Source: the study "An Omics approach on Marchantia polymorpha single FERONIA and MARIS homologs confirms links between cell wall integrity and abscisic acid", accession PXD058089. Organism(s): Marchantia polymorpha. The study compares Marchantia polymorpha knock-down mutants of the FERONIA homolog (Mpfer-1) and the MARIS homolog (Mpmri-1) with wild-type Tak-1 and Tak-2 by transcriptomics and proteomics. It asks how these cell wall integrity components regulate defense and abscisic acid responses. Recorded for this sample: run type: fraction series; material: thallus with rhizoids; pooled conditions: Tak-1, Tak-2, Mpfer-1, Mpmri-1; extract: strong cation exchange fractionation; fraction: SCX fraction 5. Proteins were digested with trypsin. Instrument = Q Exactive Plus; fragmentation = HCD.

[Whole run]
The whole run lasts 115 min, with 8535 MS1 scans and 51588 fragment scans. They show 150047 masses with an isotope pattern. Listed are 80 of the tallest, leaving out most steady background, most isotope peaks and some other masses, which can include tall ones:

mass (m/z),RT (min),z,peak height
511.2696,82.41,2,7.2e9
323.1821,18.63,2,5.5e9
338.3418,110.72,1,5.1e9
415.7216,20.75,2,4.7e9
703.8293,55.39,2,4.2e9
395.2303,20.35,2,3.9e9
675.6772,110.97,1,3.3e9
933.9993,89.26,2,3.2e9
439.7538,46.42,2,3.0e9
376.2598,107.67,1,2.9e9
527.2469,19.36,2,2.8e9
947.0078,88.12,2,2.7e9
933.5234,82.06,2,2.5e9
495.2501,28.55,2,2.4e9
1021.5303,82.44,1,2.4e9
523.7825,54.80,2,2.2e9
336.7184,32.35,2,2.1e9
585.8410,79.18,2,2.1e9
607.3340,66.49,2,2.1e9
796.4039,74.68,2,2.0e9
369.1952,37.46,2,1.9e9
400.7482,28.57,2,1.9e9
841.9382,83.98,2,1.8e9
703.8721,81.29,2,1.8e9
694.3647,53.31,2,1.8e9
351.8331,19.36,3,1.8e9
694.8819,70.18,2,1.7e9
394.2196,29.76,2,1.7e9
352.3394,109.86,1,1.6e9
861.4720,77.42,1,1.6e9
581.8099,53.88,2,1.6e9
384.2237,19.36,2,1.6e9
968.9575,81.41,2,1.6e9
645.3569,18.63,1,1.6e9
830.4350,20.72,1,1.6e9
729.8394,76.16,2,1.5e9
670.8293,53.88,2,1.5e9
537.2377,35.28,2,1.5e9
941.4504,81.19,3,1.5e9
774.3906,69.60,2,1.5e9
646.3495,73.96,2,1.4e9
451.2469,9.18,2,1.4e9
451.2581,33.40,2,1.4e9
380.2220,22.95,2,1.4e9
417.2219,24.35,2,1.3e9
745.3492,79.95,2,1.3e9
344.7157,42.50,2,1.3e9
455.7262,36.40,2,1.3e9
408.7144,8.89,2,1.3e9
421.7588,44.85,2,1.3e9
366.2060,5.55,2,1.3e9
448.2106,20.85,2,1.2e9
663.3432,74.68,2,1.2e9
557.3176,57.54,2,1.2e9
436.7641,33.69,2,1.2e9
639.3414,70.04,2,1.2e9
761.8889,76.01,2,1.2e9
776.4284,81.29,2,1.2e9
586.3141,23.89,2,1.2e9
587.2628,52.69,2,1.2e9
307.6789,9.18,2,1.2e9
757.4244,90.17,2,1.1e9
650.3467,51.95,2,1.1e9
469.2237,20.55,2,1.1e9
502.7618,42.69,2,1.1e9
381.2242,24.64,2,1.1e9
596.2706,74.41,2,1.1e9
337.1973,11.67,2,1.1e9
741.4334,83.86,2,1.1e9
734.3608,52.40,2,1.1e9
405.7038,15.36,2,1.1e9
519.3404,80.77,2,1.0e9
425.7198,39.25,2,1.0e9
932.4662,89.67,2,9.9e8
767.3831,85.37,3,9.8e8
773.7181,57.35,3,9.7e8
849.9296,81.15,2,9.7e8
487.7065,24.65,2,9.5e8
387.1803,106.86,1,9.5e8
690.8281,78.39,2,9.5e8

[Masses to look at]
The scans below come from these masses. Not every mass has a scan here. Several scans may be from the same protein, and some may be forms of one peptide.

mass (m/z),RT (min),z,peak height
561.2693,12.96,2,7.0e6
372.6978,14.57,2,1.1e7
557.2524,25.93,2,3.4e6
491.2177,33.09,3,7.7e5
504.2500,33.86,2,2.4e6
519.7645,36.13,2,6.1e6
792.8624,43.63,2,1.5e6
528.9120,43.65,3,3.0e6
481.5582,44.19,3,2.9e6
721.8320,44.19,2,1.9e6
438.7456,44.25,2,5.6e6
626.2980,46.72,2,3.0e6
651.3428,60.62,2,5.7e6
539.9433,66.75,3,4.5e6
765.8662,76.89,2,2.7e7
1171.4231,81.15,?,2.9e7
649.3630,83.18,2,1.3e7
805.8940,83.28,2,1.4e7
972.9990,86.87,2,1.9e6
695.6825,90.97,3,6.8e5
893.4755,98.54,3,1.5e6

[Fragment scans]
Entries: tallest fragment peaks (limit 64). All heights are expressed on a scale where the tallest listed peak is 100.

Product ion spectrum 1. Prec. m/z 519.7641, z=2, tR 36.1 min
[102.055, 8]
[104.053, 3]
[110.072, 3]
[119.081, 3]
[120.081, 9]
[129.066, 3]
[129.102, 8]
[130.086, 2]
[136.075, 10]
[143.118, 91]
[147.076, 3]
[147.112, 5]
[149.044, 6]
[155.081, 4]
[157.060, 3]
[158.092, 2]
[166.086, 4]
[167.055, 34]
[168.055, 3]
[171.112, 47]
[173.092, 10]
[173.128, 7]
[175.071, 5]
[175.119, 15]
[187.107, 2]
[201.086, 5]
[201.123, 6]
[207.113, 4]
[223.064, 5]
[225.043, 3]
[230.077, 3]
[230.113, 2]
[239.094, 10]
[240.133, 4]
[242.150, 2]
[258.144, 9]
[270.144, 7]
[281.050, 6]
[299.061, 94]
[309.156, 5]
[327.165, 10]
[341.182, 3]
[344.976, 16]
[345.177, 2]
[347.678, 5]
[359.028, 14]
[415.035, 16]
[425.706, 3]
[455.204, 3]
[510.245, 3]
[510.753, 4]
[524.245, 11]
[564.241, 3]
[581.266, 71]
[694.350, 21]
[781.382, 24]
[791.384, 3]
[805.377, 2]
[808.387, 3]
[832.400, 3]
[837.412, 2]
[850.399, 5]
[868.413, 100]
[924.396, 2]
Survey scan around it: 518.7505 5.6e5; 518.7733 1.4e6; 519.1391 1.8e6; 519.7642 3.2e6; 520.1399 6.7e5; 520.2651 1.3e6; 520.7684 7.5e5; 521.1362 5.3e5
Identified fragments: y1 +R at 175.119 | y4 +GYE at 524.245 | y5 +G at 581.266 | y6 +L at 694.350 | y6^2+ at 347.678 | y7 +S at 781.382 | y8 +S at 868.413 | b2 +AV at 171.112 | b3 +S at 258.144 | b4 +S at 345.177 | y1-17 at 158.092 | y5-17 at 564.241 | y8-18 at 850.399 | y8-18^2+ at 425.706 | b3-18 at 240.133 | b4-18 at 327.165 | a2 at 143.118 | precursor-18^2+ at 510.753 | internal SS-28 at 147.076 | internal SS-18 at 157.060 | internal SL-28 at 173.128 | internal SS at 175.071 | internal VS at 187.107 | internal SL at 201.123 | immonium E at 102.055 | immonium Y at 136.075
ID: AVSSLGGYER
Certainty: firm
From: phosphoribosylaminoimidazole carboxylase (AXG93_2062s1180, A0A176VEU2)

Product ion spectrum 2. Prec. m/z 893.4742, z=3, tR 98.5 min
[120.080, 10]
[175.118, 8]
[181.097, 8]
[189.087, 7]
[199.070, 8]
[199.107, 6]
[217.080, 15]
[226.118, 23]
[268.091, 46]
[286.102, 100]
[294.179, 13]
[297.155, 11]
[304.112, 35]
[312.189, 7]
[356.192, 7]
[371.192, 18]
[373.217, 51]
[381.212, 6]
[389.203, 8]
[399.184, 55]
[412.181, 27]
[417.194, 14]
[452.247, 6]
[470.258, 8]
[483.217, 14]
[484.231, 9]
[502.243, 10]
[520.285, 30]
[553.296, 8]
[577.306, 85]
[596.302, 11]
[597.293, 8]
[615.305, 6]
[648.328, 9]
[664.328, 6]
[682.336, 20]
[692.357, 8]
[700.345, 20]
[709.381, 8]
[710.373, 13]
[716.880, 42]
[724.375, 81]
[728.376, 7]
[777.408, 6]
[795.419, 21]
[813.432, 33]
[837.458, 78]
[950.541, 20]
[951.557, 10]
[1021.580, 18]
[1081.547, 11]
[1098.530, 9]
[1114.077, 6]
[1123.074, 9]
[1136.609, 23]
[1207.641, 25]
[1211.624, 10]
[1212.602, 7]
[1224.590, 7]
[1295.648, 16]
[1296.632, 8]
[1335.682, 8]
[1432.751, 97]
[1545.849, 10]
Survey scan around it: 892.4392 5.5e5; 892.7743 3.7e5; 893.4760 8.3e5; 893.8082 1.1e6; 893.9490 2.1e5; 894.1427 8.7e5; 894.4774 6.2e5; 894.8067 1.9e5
Identified fragments: no ion series assigned
ID: no peptide assigned

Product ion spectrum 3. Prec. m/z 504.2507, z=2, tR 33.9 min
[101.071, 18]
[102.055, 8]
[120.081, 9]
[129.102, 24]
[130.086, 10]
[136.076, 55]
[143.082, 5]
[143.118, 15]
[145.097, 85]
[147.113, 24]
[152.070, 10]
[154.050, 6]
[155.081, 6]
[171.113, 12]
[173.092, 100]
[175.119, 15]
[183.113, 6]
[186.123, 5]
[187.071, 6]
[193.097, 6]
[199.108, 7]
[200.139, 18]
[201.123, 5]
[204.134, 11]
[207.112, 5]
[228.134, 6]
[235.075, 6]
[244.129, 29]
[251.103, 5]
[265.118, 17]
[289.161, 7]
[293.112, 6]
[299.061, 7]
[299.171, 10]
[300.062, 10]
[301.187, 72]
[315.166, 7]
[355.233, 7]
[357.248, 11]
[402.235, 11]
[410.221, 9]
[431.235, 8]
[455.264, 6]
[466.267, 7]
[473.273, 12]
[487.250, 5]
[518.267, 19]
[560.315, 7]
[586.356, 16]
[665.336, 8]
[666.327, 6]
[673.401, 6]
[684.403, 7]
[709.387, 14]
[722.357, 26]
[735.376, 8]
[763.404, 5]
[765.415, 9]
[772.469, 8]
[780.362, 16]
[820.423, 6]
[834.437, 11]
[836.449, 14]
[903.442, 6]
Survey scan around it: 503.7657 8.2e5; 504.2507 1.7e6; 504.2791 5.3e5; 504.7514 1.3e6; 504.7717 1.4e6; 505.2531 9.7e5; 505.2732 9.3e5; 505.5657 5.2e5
Identified fragments: y1 +R at 175.119 | y5 at 431.235 | y6 +S at 518.267 | y7 +F at 665.336 | y8 +G at 722.357 | b2 +AD at 187.071 | immonium F at 120.081
ID: ADVGFSGAAGR
Certainty: good
From: Protein SQS1 (AXG93_1593s1170, A0A176WLX5)

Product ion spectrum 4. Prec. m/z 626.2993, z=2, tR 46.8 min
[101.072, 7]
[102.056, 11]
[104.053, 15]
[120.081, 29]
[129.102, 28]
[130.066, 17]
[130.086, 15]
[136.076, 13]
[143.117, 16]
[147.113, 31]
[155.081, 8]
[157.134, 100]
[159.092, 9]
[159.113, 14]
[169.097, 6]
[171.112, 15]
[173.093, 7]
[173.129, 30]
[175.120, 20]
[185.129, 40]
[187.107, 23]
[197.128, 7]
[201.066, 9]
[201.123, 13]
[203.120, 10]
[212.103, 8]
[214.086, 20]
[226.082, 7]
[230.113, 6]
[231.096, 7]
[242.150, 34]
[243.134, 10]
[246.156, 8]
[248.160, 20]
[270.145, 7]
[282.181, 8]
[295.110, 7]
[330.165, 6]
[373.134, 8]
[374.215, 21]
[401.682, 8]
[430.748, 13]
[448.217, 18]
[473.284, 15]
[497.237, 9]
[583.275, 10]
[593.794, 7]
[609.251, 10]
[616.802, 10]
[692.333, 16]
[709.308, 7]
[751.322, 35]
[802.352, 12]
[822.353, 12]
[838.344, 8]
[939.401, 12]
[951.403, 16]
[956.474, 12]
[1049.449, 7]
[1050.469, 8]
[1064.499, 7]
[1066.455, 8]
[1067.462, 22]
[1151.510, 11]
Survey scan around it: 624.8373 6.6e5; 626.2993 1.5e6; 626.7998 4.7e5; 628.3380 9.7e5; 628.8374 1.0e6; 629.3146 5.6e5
Identified fragments: no ion series assigned
ID: unassigned

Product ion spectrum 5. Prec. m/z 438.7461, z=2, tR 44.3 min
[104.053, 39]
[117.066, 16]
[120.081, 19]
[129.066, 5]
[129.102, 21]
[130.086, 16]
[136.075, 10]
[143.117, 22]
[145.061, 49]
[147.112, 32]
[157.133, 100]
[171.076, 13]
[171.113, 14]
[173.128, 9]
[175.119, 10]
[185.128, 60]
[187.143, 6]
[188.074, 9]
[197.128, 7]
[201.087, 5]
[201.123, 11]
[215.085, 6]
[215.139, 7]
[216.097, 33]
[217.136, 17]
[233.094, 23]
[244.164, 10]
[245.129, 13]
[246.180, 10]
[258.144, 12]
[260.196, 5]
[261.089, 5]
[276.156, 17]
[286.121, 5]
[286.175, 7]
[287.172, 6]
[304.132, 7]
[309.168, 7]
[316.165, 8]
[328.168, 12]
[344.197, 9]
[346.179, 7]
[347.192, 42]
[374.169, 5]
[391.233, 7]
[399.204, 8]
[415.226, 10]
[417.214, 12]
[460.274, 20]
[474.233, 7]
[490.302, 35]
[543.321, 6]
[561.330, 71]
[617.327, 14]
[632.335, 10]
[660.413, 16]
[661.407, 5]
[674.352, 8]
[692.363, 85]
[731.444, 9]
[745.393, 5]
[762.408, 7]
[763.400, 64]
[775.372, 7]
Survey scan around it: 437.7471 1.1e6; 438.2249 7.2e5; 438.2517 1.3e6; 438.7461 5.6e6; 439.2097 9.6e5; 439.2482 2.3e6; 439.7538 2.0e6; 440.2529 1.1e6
Identified fragments: y1 +K at 147.112 | y2 +E at 276.156 | y3 +A at 347.192 | y4 +I at 460.274 | y5 +T at 561.330 | y6 +M at 692.363 | y7 +A at 763.400 | b2 +LA at 185.128 | b3 +M at 316.165 | b4 +T at 417.214 | y1-18 at 129.102 | y1-17 at 130.086 | y2-18 at 258.144 | y5-18 at 543.321 | y6-18 at 674.352 | y7-18 at 745.393 | b4-18 at 399.204 | a2 at 157.133 | internal TI-28 at 187.143 | internal TI-18 at 197.128 | internal AE at 201.087 | internal MT-18 at 215.085 | internal TI at 215.139 | internal MT at 233.094 | internal AMT-18 at 286.121 | internal TIA at 286.175 | internal AMT at 304.132 | internal MTI-18 at 328.168 | internal MTI at 346.179 | immonium M at 104.053
ID: LAMTIAEK
Certainty: firm
From: phosphoribosylaminoimidazole carboxylase (AXG93_2062s1180, A0A176VEU2)

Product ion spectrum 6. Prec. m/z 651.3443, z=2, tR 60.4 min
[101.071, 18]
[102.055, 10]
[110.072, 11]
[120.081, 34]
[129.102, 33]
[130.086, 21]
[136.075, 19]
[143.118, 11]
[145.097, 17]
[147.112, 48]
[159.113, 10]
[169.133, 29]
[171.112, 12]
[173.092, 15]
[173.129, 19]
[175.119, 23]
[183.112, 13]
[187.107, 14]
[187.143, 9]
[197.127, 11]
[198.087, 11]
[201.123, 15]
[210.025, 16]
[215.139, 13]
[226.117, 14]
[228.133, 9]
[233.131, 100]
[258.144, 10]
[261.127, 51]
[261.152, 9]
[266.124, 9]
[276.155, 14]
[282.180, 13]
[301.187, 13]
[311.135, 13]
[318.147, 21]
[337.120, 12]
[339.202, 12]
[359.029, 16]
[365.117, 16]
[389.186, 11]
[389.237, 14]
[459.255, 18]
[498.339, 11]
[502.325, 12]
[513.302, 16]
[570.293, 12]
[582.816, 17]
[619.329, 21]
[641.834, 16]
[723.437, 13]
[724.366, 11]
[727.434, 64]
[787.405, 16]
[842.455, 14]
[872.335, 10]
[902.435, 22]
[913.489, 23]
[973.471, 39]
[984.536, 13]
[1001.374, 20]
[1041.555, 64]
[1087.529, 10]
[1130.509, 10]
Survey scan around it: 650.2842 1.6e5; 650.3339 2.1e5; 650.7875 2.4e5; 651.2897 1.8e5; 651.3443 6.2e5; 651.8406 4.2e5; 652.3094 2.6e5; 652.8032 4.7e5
Identified fragments: y1 +K at 147.112 | y2 +E at 276.155 | y3 +L at 389.237 | y4 +L at 502.325 | y6 +PQ at 727.434 | y7 +D at 842.455 | y8 +A at 913.489 | y9 +A at 984.536 | y10 +G at 1041.555 | b2 +M(+15.99)L at 261.127 | b3 +G at 318.147 | b4 +A at 389.186 | y1-18 at 129.102 | y1-17 at 130.086 | y2-18 at 258.144 | b2-64 at 197.127 | a2 at 233.131 | internal PQL at 339.202 | immonium Q at 101.071 | immonium E at 102.055
ID: M(+15.99)LGAADPQLLEK
Certainty: firm
From: phosphoribosylaminoimidazole carboxylase (AXG93_2062s1180, A0A176VEU2)

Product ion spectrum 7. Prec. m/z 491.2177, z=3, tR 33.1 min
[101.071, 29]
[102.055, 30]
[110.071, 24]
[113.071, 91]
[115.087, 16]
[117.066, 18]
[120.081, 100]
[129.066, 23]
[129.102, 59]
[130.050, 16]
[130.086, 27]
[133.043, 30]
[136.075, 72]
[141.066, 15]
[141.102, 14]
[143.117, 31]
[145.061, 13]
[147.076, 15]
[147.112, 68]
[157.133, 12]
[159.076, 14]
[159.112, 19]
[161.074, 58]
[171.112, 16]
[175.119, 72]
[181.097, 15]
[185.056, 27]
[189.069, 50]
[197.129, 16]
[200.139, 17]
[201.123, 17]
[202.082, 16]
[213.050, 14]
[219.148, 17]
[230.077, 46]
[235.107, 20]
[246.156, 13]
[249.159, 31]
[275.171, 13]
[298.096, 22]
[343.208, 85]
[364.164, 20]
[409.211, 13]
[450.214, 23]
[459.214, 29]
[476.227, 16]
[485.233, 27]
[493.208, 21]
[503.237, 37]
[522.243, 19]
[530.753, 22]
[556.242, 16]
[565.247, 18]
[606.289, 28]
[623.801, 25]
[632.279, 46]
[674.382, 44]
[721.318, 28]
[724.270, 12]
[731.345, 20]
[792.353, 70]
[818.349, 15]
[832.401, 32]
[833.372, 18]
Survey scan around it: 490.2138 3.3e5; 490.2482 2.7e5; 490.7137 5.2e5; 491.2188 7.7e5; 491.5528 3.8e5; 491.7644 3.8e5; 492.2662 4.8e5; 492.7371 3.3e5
Identified fragments: y1 +R at 175.119 | y2 +A at 246.156 | y3 +P at 343.208 | y4 +C(+57.02) at 503.237 | y5 +E at 632.279 | y6 +V at 731.345 | y7 +T at 832.401 | y8^2+ +H at 485.233 | y9^2+ +C(+57.02) at 565.247 | b2 +DN at 230.077 | y8-18^2+ at 476.227 | y9-18^2+ at 556.242 | b2-17 at 213.050 | b6-17 at 724.270 | a2 at 202.082 | immonium E at 102.055 | immonium H at 110.071 | immonium C(cam) at 133.043
ID: DNIC(+57.02)HTVEC(+57.02)PAR
Certainty: firm
From: phosphoribosylaminoimidazole carboxylase (AXG93_2062s1180, A0A176VEU2)

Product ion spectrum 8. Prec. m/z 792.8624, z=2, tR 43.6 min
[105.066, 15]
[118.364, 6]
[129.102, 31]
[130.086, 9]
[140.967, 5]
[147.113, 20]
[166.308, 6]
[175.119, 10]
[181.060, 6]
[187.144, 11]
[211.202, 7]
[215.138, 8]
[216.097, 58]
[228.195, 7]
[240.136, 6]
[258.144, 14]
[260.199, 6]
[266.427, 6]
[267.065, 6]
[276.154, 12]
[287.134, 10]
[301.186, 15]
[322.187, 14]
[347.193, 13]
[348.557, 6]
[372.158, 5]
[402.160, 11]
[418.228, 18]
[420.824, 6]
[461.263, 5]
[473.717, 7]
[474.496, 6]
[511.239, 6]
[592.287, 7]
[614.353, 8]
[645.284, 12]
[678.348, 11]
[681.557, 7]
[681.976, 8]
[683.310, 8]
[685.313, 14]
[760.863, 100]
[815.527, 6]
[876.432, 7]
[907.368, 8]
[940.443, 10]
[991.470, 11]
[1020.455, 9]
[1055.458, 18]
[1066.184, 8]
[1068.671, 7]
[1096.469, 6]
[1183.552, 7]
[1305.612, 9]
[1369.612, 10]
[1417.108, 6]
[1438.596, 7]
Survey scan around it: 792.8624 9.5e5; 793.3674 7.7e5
Identified fragments: y1 +K at 147.113 | y2 +E at 276.154 | y3 +A at 347.193 | y4 +A at 418.228 | y6 +LM(+15.99) at 678.348 | y8 +FD at 940.443 | y9 +D at 1055.458 | y10 +K at 1183.552 | y10^2+ at 592.287 | y12 +AD at 1369.612 | y12^2+ at 685.313 | b2 +SQ at 216.097 | b3 +A at 287.134 | b4 +D at 402.160 | b6 +KD at 645.284 | b8 +FD at 907.368 | b9 +L at 1020.455 | b13 at 1438.596 | y1-18 at 129.102 | y1-17 at 130.086 | y2-18 at 258.144 | y6-64 at 614.353 | y9-64 at 991.470 | precursor-64^2+ at 760.863
ID: SQADKDFDLM(+15.99)AAEK
Certainty: firm
From: protein-tyrosine-phosphatase (Mp_6g05440, A0AAF6BNT2)

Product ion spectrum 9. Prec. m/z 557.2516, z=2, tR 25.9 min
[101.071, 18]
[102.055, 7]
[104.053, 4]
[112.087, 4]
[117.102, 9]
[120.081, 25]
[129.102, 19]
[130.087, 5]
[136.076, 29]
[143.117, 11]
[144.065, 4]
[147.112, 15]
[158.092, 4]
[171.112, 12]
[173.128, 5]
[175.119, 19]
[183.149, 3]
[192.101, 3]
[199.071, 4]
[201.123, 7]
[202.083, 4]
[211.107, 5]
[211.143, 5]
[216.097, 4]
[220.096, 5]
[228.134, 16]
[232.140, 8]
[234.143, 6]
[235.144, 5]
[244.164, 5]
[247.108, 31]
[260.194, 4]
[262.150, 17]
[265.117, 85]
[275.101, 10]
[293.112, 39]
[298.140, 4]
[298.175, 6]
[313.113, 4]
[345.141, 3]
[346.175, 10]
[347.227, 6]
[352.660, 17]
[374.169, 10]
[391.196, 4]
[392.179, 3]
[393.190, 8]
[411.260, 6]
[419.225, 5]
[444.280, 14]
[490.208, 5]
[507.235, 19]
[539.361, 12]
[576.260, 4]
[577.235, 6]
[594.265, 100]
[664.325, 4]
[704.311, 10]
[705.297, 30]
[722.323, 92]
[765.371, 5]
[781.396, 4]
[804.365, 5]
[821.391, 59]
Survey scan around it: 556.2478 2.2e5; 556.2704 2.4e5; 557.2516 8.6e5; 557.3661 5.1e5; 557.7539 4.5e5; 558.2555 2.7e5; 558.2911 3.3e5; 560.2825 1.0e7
Identified fragments: y1 +R at 175.119 | y2 +S at 262.150 | y3 +M at 393.190 | y4 +N at 507.235 | y5 +S at 594.265 | y6 +Q at 722.323 | y7 +V at 821.391 | b2 +EY at 293.112 | b3 +V at 392.179 | y1-17 at 158.092 | y4-17 at 490.208 | y5-18 at 576.260 | y5-17 at 577.235 | y6-18 at 704.311 | y6-17 at 705.297 | y6-18^2+ at 352.660 | y7-17 at 804.365 | b2-18 at 275.101 | b3-18 at 374.169 | a1 at 102.055 | a2 at 265.117 | internal SN at 202.083 | internal QS at 216.097 | internal VQ at 228.134 | internal YVQ at 391.196 | immonium Q at 101.071 | immonium M at 104.053 | immonium R-17 at 112.087 | immonium Y at 136.076
ID: EYVQSNMSR
Certainty: firm
From: Ribosomal RNA-processing protein 7 C-terminal domain-containing protein (AXG93_509s1250, A0A176WAG6)

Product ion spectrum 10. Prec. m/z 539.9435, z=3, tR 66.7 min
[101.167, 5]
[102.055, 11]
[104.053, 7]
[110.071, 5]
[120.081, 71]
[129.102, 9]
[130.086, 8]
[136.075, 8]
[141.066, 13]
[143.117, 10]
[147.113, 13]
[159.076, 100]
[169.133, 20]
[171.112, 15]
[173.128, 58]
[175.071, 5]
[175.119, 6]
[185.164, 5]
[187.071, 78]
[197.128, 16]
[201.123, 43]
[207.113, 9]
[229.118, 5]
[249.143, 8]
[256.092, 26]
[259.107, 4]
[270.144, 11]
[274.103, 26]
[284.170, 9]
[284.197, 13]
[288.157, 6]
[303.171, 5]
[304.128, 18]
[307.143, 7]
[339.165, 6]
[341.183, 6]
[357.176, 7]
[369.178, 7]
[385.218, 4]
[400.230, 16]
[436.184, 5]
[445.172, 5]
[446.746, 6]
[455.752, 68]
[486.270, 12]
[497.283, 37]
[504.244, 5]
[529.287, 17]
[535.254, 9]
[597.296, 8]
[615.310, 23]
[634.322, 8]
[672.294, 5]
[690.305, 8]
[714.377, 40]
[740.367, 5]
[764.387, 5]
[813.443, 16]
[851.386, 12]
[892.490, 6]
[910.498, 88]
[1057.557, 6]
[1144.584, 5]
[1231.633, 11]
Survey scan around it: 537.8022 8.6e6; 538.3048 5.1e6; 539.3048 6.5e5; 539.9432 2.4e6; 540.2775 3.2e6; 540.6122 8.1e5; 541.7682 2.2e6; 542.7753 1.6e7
Identified fragments: y1 +K at 147.113 | y2 +H at 284.170 | y3 +T at 385.218 | y4 +T at 486.270 | y5 +E at 615.310 | y6 +V at 714.377 | y7 +V at 813.443 | y8 +P at 910.498 | y8^2+ at 455.752 | y9 +F at 1057.557 | y9^2+ at 529.287 | y11 +SS at 1231.633 | b2 +DA at 187.071 | b3 +S at 274.103 | y1-18 at 129.102 | y1-17 at 130.086 | y5-18 at 597.296 | y8-18 at 892.490 | y8-18^2+ at 446.746 | b3-18 at 256.092 | b4-18 at 369.178 | b7-18 at 690.305 | a2 at 159.076 | internal PV-28 at 169.133 | internal SI-28 at 173.128 | internal SS at 175.071 | internal PV at 197.128 | internal SI at 201.123 | internal VE at 229.118 | internal SIS-18 at 270.144 | internal SIS at 288.157 | immonium E at 102.055 | immonium H at 110.071 | immonium F at 120.081
ID: DASISSFPVVETTHK
Certainty: firm
From: phosphoribosylaminoimidazole carboxylase (AXG93_2062s1180, A0A176VEU2)

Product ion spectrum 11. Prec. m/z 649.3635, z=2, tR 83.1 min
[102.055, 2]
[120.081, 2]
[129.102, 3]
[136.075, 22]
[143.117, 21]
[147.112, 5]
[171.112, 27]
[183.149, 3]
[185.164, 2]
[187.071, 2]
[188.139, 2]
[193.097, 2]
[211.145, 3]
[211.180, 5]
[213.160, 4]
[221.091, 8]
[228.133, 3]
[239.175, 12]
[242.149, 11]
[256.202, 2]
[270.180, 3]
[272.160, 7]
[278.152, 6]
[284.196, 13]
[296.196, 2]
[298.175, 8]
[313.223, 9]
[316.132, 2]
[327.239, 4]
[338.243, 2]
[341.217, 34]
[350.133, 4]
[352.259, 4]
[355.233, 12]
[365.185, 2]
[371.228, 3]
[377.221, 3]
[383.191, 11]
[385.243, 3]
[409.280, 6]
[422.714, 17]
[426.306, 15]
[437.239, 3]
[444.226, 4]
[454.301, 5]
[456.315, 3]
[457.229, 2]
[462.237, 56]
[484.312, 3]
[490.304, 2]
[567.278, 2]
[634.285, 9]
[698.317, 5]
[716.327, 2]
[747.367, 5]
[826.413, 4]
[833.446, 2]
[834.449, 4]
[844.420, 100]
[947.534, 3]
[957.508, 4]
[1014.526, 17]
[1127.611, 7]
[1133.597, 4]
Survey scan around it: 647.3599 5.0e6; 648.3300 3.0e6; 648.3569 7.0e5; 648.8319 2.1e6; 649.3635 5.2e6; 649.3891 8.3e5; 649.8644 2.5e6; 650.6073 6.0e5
Identified fragments: y1 +K at 147.112 | y2 +M at 278.152 | y3 +S at 365.185 | y4 +P at 462.237 | y6 +GD at 634.285 | y7 +L at 747.367 | y8 +P at 844.420 | y8^2+ at 422.714 | y9 +L at 957.508 | y10 +G at 1014.526 | y11 +L at 1127.611 | b2 +AV at 171.112 | b3 +L at 284.196 | b4 +G at 341.217 | b5 +L at 454.301 | y1-18 at 129.102 | y4-18 at 444.226 | y8-18 at 826.413 | b12-18 at 1133.597 | a2 at 143.117 | a3 at 256.202 | a4 at 313.223 | a5 at 426.306 | internal LP-28 at 183.149 | internal VL-28 at 185.164 | internal LP at 211.145 | internal VL at 213.160 | internal VLG at 270.180 | internal PSM at 316.132 | internal PLGD at 383.191 | internal PLGDPS at 567.278
ID: AVLGLPLGDPSMK
Certainty: firm
From: phosphoribosylaminoimidazole carboxylase (AXG93_2062s1180, A0A176VEU2)

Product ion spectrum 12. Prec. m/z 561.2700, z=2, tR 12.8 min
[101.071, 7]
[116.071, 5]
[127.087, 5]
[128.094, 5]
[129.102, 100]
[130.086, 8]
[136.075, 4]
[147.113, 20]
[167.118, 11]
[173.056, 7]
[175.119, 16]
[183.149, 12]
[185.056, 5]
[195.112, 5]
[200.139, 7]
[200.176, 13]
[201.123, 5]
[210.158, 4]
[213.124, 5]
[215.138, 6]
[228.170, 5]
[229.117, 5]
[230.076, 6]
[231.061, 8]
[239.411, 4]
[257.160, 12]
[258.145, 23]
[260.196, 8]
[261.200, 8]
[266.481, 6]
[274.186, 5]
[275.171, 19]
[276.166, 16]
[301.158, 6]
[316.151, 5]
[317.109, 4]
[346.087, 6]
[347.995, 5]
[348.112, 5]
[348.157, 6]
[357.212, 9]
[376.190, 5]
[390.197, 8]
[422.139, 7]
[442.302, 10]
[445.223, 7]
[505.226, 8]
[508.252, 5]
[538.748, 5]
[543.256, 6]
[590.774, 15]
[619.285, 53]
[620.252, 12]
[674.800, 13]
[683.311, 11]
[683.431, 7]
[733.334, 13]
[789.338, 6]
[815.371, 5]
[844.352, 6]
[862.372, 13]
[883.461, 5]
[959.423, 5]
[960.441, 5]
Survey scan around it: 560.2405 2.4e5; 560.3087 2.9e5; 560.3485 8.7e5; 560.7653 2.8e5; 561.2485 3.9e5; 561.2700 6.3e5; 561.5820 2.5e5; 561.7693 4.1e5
Identified fragments: no ion series assigned
ID: none found

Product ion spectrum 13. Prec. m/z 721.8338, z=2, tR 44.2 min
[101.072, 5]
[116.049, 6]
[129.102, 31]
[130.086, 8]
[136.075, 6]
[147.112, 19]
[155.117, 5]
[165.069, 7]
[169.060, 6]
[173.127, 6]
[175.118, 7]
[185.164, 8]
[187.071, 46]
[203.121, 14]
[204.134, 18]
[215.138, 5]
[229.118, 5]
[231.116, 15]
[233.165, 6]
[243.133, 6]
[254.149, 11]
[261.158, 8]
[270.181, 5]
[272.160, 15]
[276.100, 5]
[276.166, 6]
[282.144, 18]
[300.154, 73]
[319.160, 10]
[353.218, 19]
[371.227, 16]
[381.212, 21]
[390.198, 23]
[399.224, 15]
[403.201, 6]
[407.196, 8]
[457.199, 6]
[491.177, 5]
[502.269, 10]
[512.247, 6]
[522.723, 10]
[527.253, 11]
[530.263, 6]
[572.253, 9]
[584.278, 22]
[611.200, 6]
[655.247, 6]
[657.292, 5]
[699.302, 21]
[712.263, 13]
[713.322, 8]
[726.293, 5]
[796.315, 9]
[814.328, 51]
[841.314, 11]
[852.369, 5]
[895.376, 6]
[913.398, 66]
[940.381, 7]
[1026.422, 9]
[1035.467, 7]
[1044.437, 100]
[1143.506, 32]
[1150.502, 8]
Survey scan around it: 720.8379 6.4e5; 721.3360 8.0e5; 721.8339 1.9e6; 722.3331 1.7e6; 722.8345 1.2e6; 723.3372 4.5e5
Identified fragments: y1 +K at 147.112 | y2 +G at 204.134 | y3 +D at 319.160 | y4 +A at 390.198 | y5 +H at 527.253 | y6 +G at 584.278 | y7 +D at 699.302 | y8 +D at 814.328 | y9 +V at 913.398 | y9^2+ at 457.199 | y10 +M at 1044.437 | y10^2+ at 522.723 | y11 +V at 1143.506 | y11^2+ at 572.253 | b2 +EG at 187.071 | b3 +L at 300.154 | b4 +V at 399.224 | b5 +M at 530.263 | y1-18 at 129.102 | y1-17 at 130.086 | y8-18 at 796.315 | y10-18 at 1026.422 | b2-18 at 169.060 | b3-18 at 282.144 | b4-18 at 381.212 | b5-18 at 512.247 | a3 at 272.160 | a4 at 371.227 | a5 at 502.269 | precursor-17^2+ at 713.322 | internal VM-28 at 203.121 | internal VM at 231.116 | internal GLV at 270.181
ID: EGLVMVDDGHADGK
Certainty: firm
From: Vacuolar protein sorting-associated protein (AXG93_4012s1170, A0A176VN24)

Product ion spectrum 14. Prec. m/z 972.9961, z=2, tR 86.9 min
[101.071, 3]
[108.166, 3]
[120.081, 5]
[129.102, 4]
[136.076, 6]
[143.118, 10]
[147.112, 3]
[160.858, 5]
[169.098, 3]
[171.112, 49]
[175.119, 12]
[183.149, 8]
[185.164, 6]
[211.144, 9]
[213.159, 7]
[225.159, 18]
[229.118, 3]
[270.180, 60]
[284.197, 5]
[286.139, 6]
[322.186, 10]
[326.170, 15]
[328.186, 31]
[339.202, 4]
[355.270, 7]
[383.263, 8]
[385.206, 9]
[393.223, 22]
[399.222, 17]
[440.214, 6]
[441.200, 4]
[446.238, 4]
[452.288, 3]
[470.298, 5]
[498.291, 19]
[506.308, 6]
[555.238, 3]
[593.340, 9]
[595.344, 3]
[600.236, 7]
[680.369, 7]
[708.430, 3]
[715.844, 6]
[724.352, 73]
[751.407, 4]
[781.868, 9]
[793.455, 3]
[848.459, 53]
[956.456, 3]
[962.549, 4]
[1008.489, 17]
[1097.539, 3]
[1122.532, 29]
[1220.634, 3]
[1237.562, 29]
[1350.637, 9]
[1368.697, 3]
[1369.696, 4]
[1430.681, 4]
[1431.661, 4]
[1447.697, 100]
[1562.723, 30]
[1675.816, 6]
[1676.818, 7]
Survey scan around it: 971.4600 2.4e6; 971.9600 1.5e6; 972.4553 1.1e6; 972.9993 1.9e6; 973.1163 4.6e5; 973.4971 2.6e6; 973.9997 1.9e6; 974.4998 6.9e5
Identified fragments: y1 +R at 175.119 | y2 +F at 322.186 | y3 +A at 393.223 | y4 +I at 506.308 | y5 +S at 593.340 | y6 +S at 680.369 | y7 +A at 751.407 | y8 +P at 848.459 | y9 +C(+57.02) at 1008.489 | y10 +N at 1122.532 | y11 +D at 1237.562 | y12 +L at 1350.637 | y13 +P at 1447.697 | y13^2+ at 724.352 | y14 +D at 1562.723 | y14^2+ at 781.868 | y15 +L at 1675.816 | b2 +VA at 171.112 | b3 +V at 270.180 | b4 +L at 383.263 | b5 +D at 498.291 | b6 +P at 595.344 | b7 +L at 708.430 | b10 +DNC(+57.02) at 1097.539 | y13-17 at 1430.681 | y13-17^2+ at 715.844 | a2 at 143.118 | a4 at 355.270 | a5 at 470.298 | internal PA at 169.098 | internal PL-28 at 183.149 | internal VL-28 at 185.164 | internal PL at 211.144 | internal VL at 213.159 | internal LD at 229.118 | internal AVL at 284.197 | internal LDP at 326.170 | internal VLD at 328.186 | internal AVLD at 399.222 | internal PLDN at 440.214 | internal DPLD at 441.200 | immonium F at 120.081 | y15 13C at 1676.818
ID: VAVLDPLDNC(+57.02)PASSIAFR
Certainty: firm
From: phosphoribosylaminoimidazole carboxylase (AXG93_2062s1180, A0A176VEU2)

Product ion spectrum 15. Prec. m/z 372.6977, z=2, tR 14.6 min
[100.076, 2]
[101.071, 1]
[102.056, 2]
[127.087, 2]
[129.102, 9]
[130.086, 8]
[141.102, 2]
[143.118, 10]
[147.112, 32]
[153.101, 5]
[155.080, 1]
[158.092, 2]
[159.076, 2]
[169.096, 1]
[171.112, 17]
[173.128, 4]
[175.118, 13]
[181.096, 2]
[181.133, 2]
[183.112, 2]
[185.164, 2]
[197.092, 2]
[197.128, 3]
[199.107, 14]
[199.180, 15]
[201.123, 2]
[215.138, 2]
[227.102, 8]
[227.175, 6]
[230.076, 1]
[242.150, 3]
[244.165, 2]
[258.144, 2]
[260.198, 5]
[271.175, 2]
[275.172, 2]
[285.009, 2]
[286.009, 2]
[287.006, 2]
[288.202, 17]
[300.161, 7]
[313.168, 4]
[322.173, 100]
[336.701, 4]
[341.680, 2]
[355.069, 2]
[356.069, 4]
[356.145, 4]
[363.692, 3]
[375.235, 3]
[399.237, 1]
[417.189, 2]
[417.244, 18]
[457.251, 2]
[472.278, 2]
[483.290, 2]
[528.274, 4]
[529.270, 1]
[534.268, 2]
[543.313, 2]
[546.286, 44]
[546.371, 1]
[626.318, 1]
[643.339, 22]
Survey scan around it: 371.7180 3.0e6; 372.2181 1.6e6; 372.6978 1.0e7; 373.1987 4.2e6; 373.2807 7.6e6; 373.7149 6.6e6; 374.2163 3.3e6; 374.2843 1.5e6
Identified fragments: y1 +K at 147.112 | y2 +P at 244.165 | y5 +TSN at 546.286 | y6 +P at 643.339 | y6^2+ at 322.173 | b2 +TP at 199.107 | y1-18 at 129.102 | y1-17 at 130.086 | y5-18 at 528.274 | y6-17 at 626.318 | y6-18^2+ at 313.168 | b2-18 at 181.096 | a2 at 171.112 | precursor-18^2+ at 363.692
ID: TPTSNPK
Certainty: firm
From: Protein SQS1 (AXG93_1593s1170, A0A176WLX5)

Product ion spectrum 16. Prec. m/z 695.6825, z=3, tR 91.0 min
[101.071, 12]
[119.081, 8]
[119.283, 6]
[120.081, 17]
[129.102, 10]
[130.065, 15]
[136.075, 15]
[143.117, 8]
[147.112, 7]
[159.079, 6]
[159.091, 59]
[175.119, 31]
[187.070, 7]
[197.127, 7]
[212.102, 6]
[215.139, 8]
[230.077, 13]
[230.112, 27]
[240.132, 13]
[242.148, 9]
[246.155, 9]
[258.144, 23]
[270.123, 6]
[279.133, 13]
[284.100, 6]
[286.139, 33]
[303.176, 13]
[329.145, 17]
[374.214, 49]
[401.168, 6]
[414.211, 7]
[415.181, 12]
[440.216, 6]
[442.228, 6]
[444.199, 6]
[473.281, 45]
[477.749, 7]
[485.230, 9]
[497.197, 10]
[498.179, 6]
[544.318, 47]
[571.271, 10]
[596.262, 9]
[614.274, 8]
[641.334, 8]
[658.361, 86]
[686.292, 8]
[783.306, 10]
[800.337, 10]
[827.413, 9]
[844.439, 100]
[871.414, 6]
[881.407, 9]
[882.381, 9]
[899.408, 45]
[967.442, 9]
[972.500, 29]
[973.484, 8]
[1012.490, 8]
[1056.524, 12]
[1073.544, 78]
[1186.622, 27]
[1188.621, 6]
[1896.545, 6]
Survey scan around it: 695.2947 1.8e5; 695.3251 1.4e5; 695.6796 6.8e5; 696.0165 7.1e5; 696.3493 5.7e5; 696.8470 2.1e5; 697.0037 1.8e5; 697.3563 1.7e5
Identified fragments: no ion series assigned
ID: not identified

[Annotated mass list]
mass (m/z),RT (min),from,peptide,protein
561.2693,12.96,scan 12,unlabelled,-
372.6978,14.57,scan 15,TPTSNPK,Protein SQS1 (A0A176WLX5)
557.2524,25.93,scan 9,EYVQSNMSR,Ribosomal RNA-processing protein 7 C-terminal domain-containing protein (A0A176WAG6)
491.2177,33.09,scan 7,DNIC(+57.02)HTVEC(+57.02)PAR,phosphoribosylaminoimidazole carboxylase (A0A176VEU2)
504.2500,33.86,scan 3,ADVGFSGAAGR,Protein SQS1 (A0A176WLX5)
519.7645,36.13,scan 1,AVSSLGGYER,phosphoribosylaminoimidazole carboxylase (A0A176VEU2)
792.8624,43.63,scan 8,SQADKDFDLM(+15.99)AAEK,protein-tyrosine-phosphatase (A0AAF6BNT2)
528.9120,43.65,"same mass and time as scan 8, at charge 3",SQADKDFDLM(+15.99)AAEK,protein-tyrosine-phosphatase (A0AAF6BNT2)
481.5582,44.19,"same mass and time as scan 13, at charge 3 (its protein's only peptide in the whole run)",EGLVMVDDGHADGK,Vacuolar protein sorting-associated protein (A0A176VN24) (rests on one peptide)
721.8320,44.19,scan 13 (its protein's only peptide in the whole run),EGLVMVDDGHADGK,Vacuolar protein sorting-associated protein (A0A176VN24) (rests on one peptide)
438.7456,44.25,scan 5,LAMTIAEK,phosphoribosylaminoimidazole carboxylase (A0A176VEU2)
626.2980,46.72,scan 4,unlabelled,-
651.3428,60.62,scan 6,M(+15.99)LGAADPQLLEK,phosphoribosylaminoimidazole carboxylase (A0A176VEU2)
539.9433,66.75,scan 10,DASISSFPVVETTHK,phosphoribosylaminoimidazole carboxylase (A0A176VEU2)
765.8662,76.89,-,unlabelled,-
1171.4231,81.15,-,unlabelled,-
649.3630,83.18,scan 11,AVLGLPLGDPSMK,phosphoribosylaminoimidazole carboxylase (A0A176VEU2)
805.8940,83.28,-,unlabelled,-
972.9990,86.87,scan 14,VAVLDPLDNC(+57.02)PASSIAFR,phosphoribosylaminoimidazole carboxylase (A0A176VEU2)
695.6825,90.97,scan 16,unlabelled,-
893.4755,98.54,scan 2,unlabelled,-

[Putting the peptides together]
- Scans 1, 5, 6, 7, 10, 11 and 14: 7 peptides of phosphoribosylaminoimidazole carboxylase (AXG93_2062s1180, A0A176VEU2). These scans cover residues 136-153, 273-282, 305-331, 339-346, 400-412 and 639-650 of its 679 residues.
- Scans 3 and 15: 2 peptides of Protein SQS1 (AXG93_1593s1170, A0A176WLX5). These scans cover residues 770-776 and 857-867 of its 931 residues.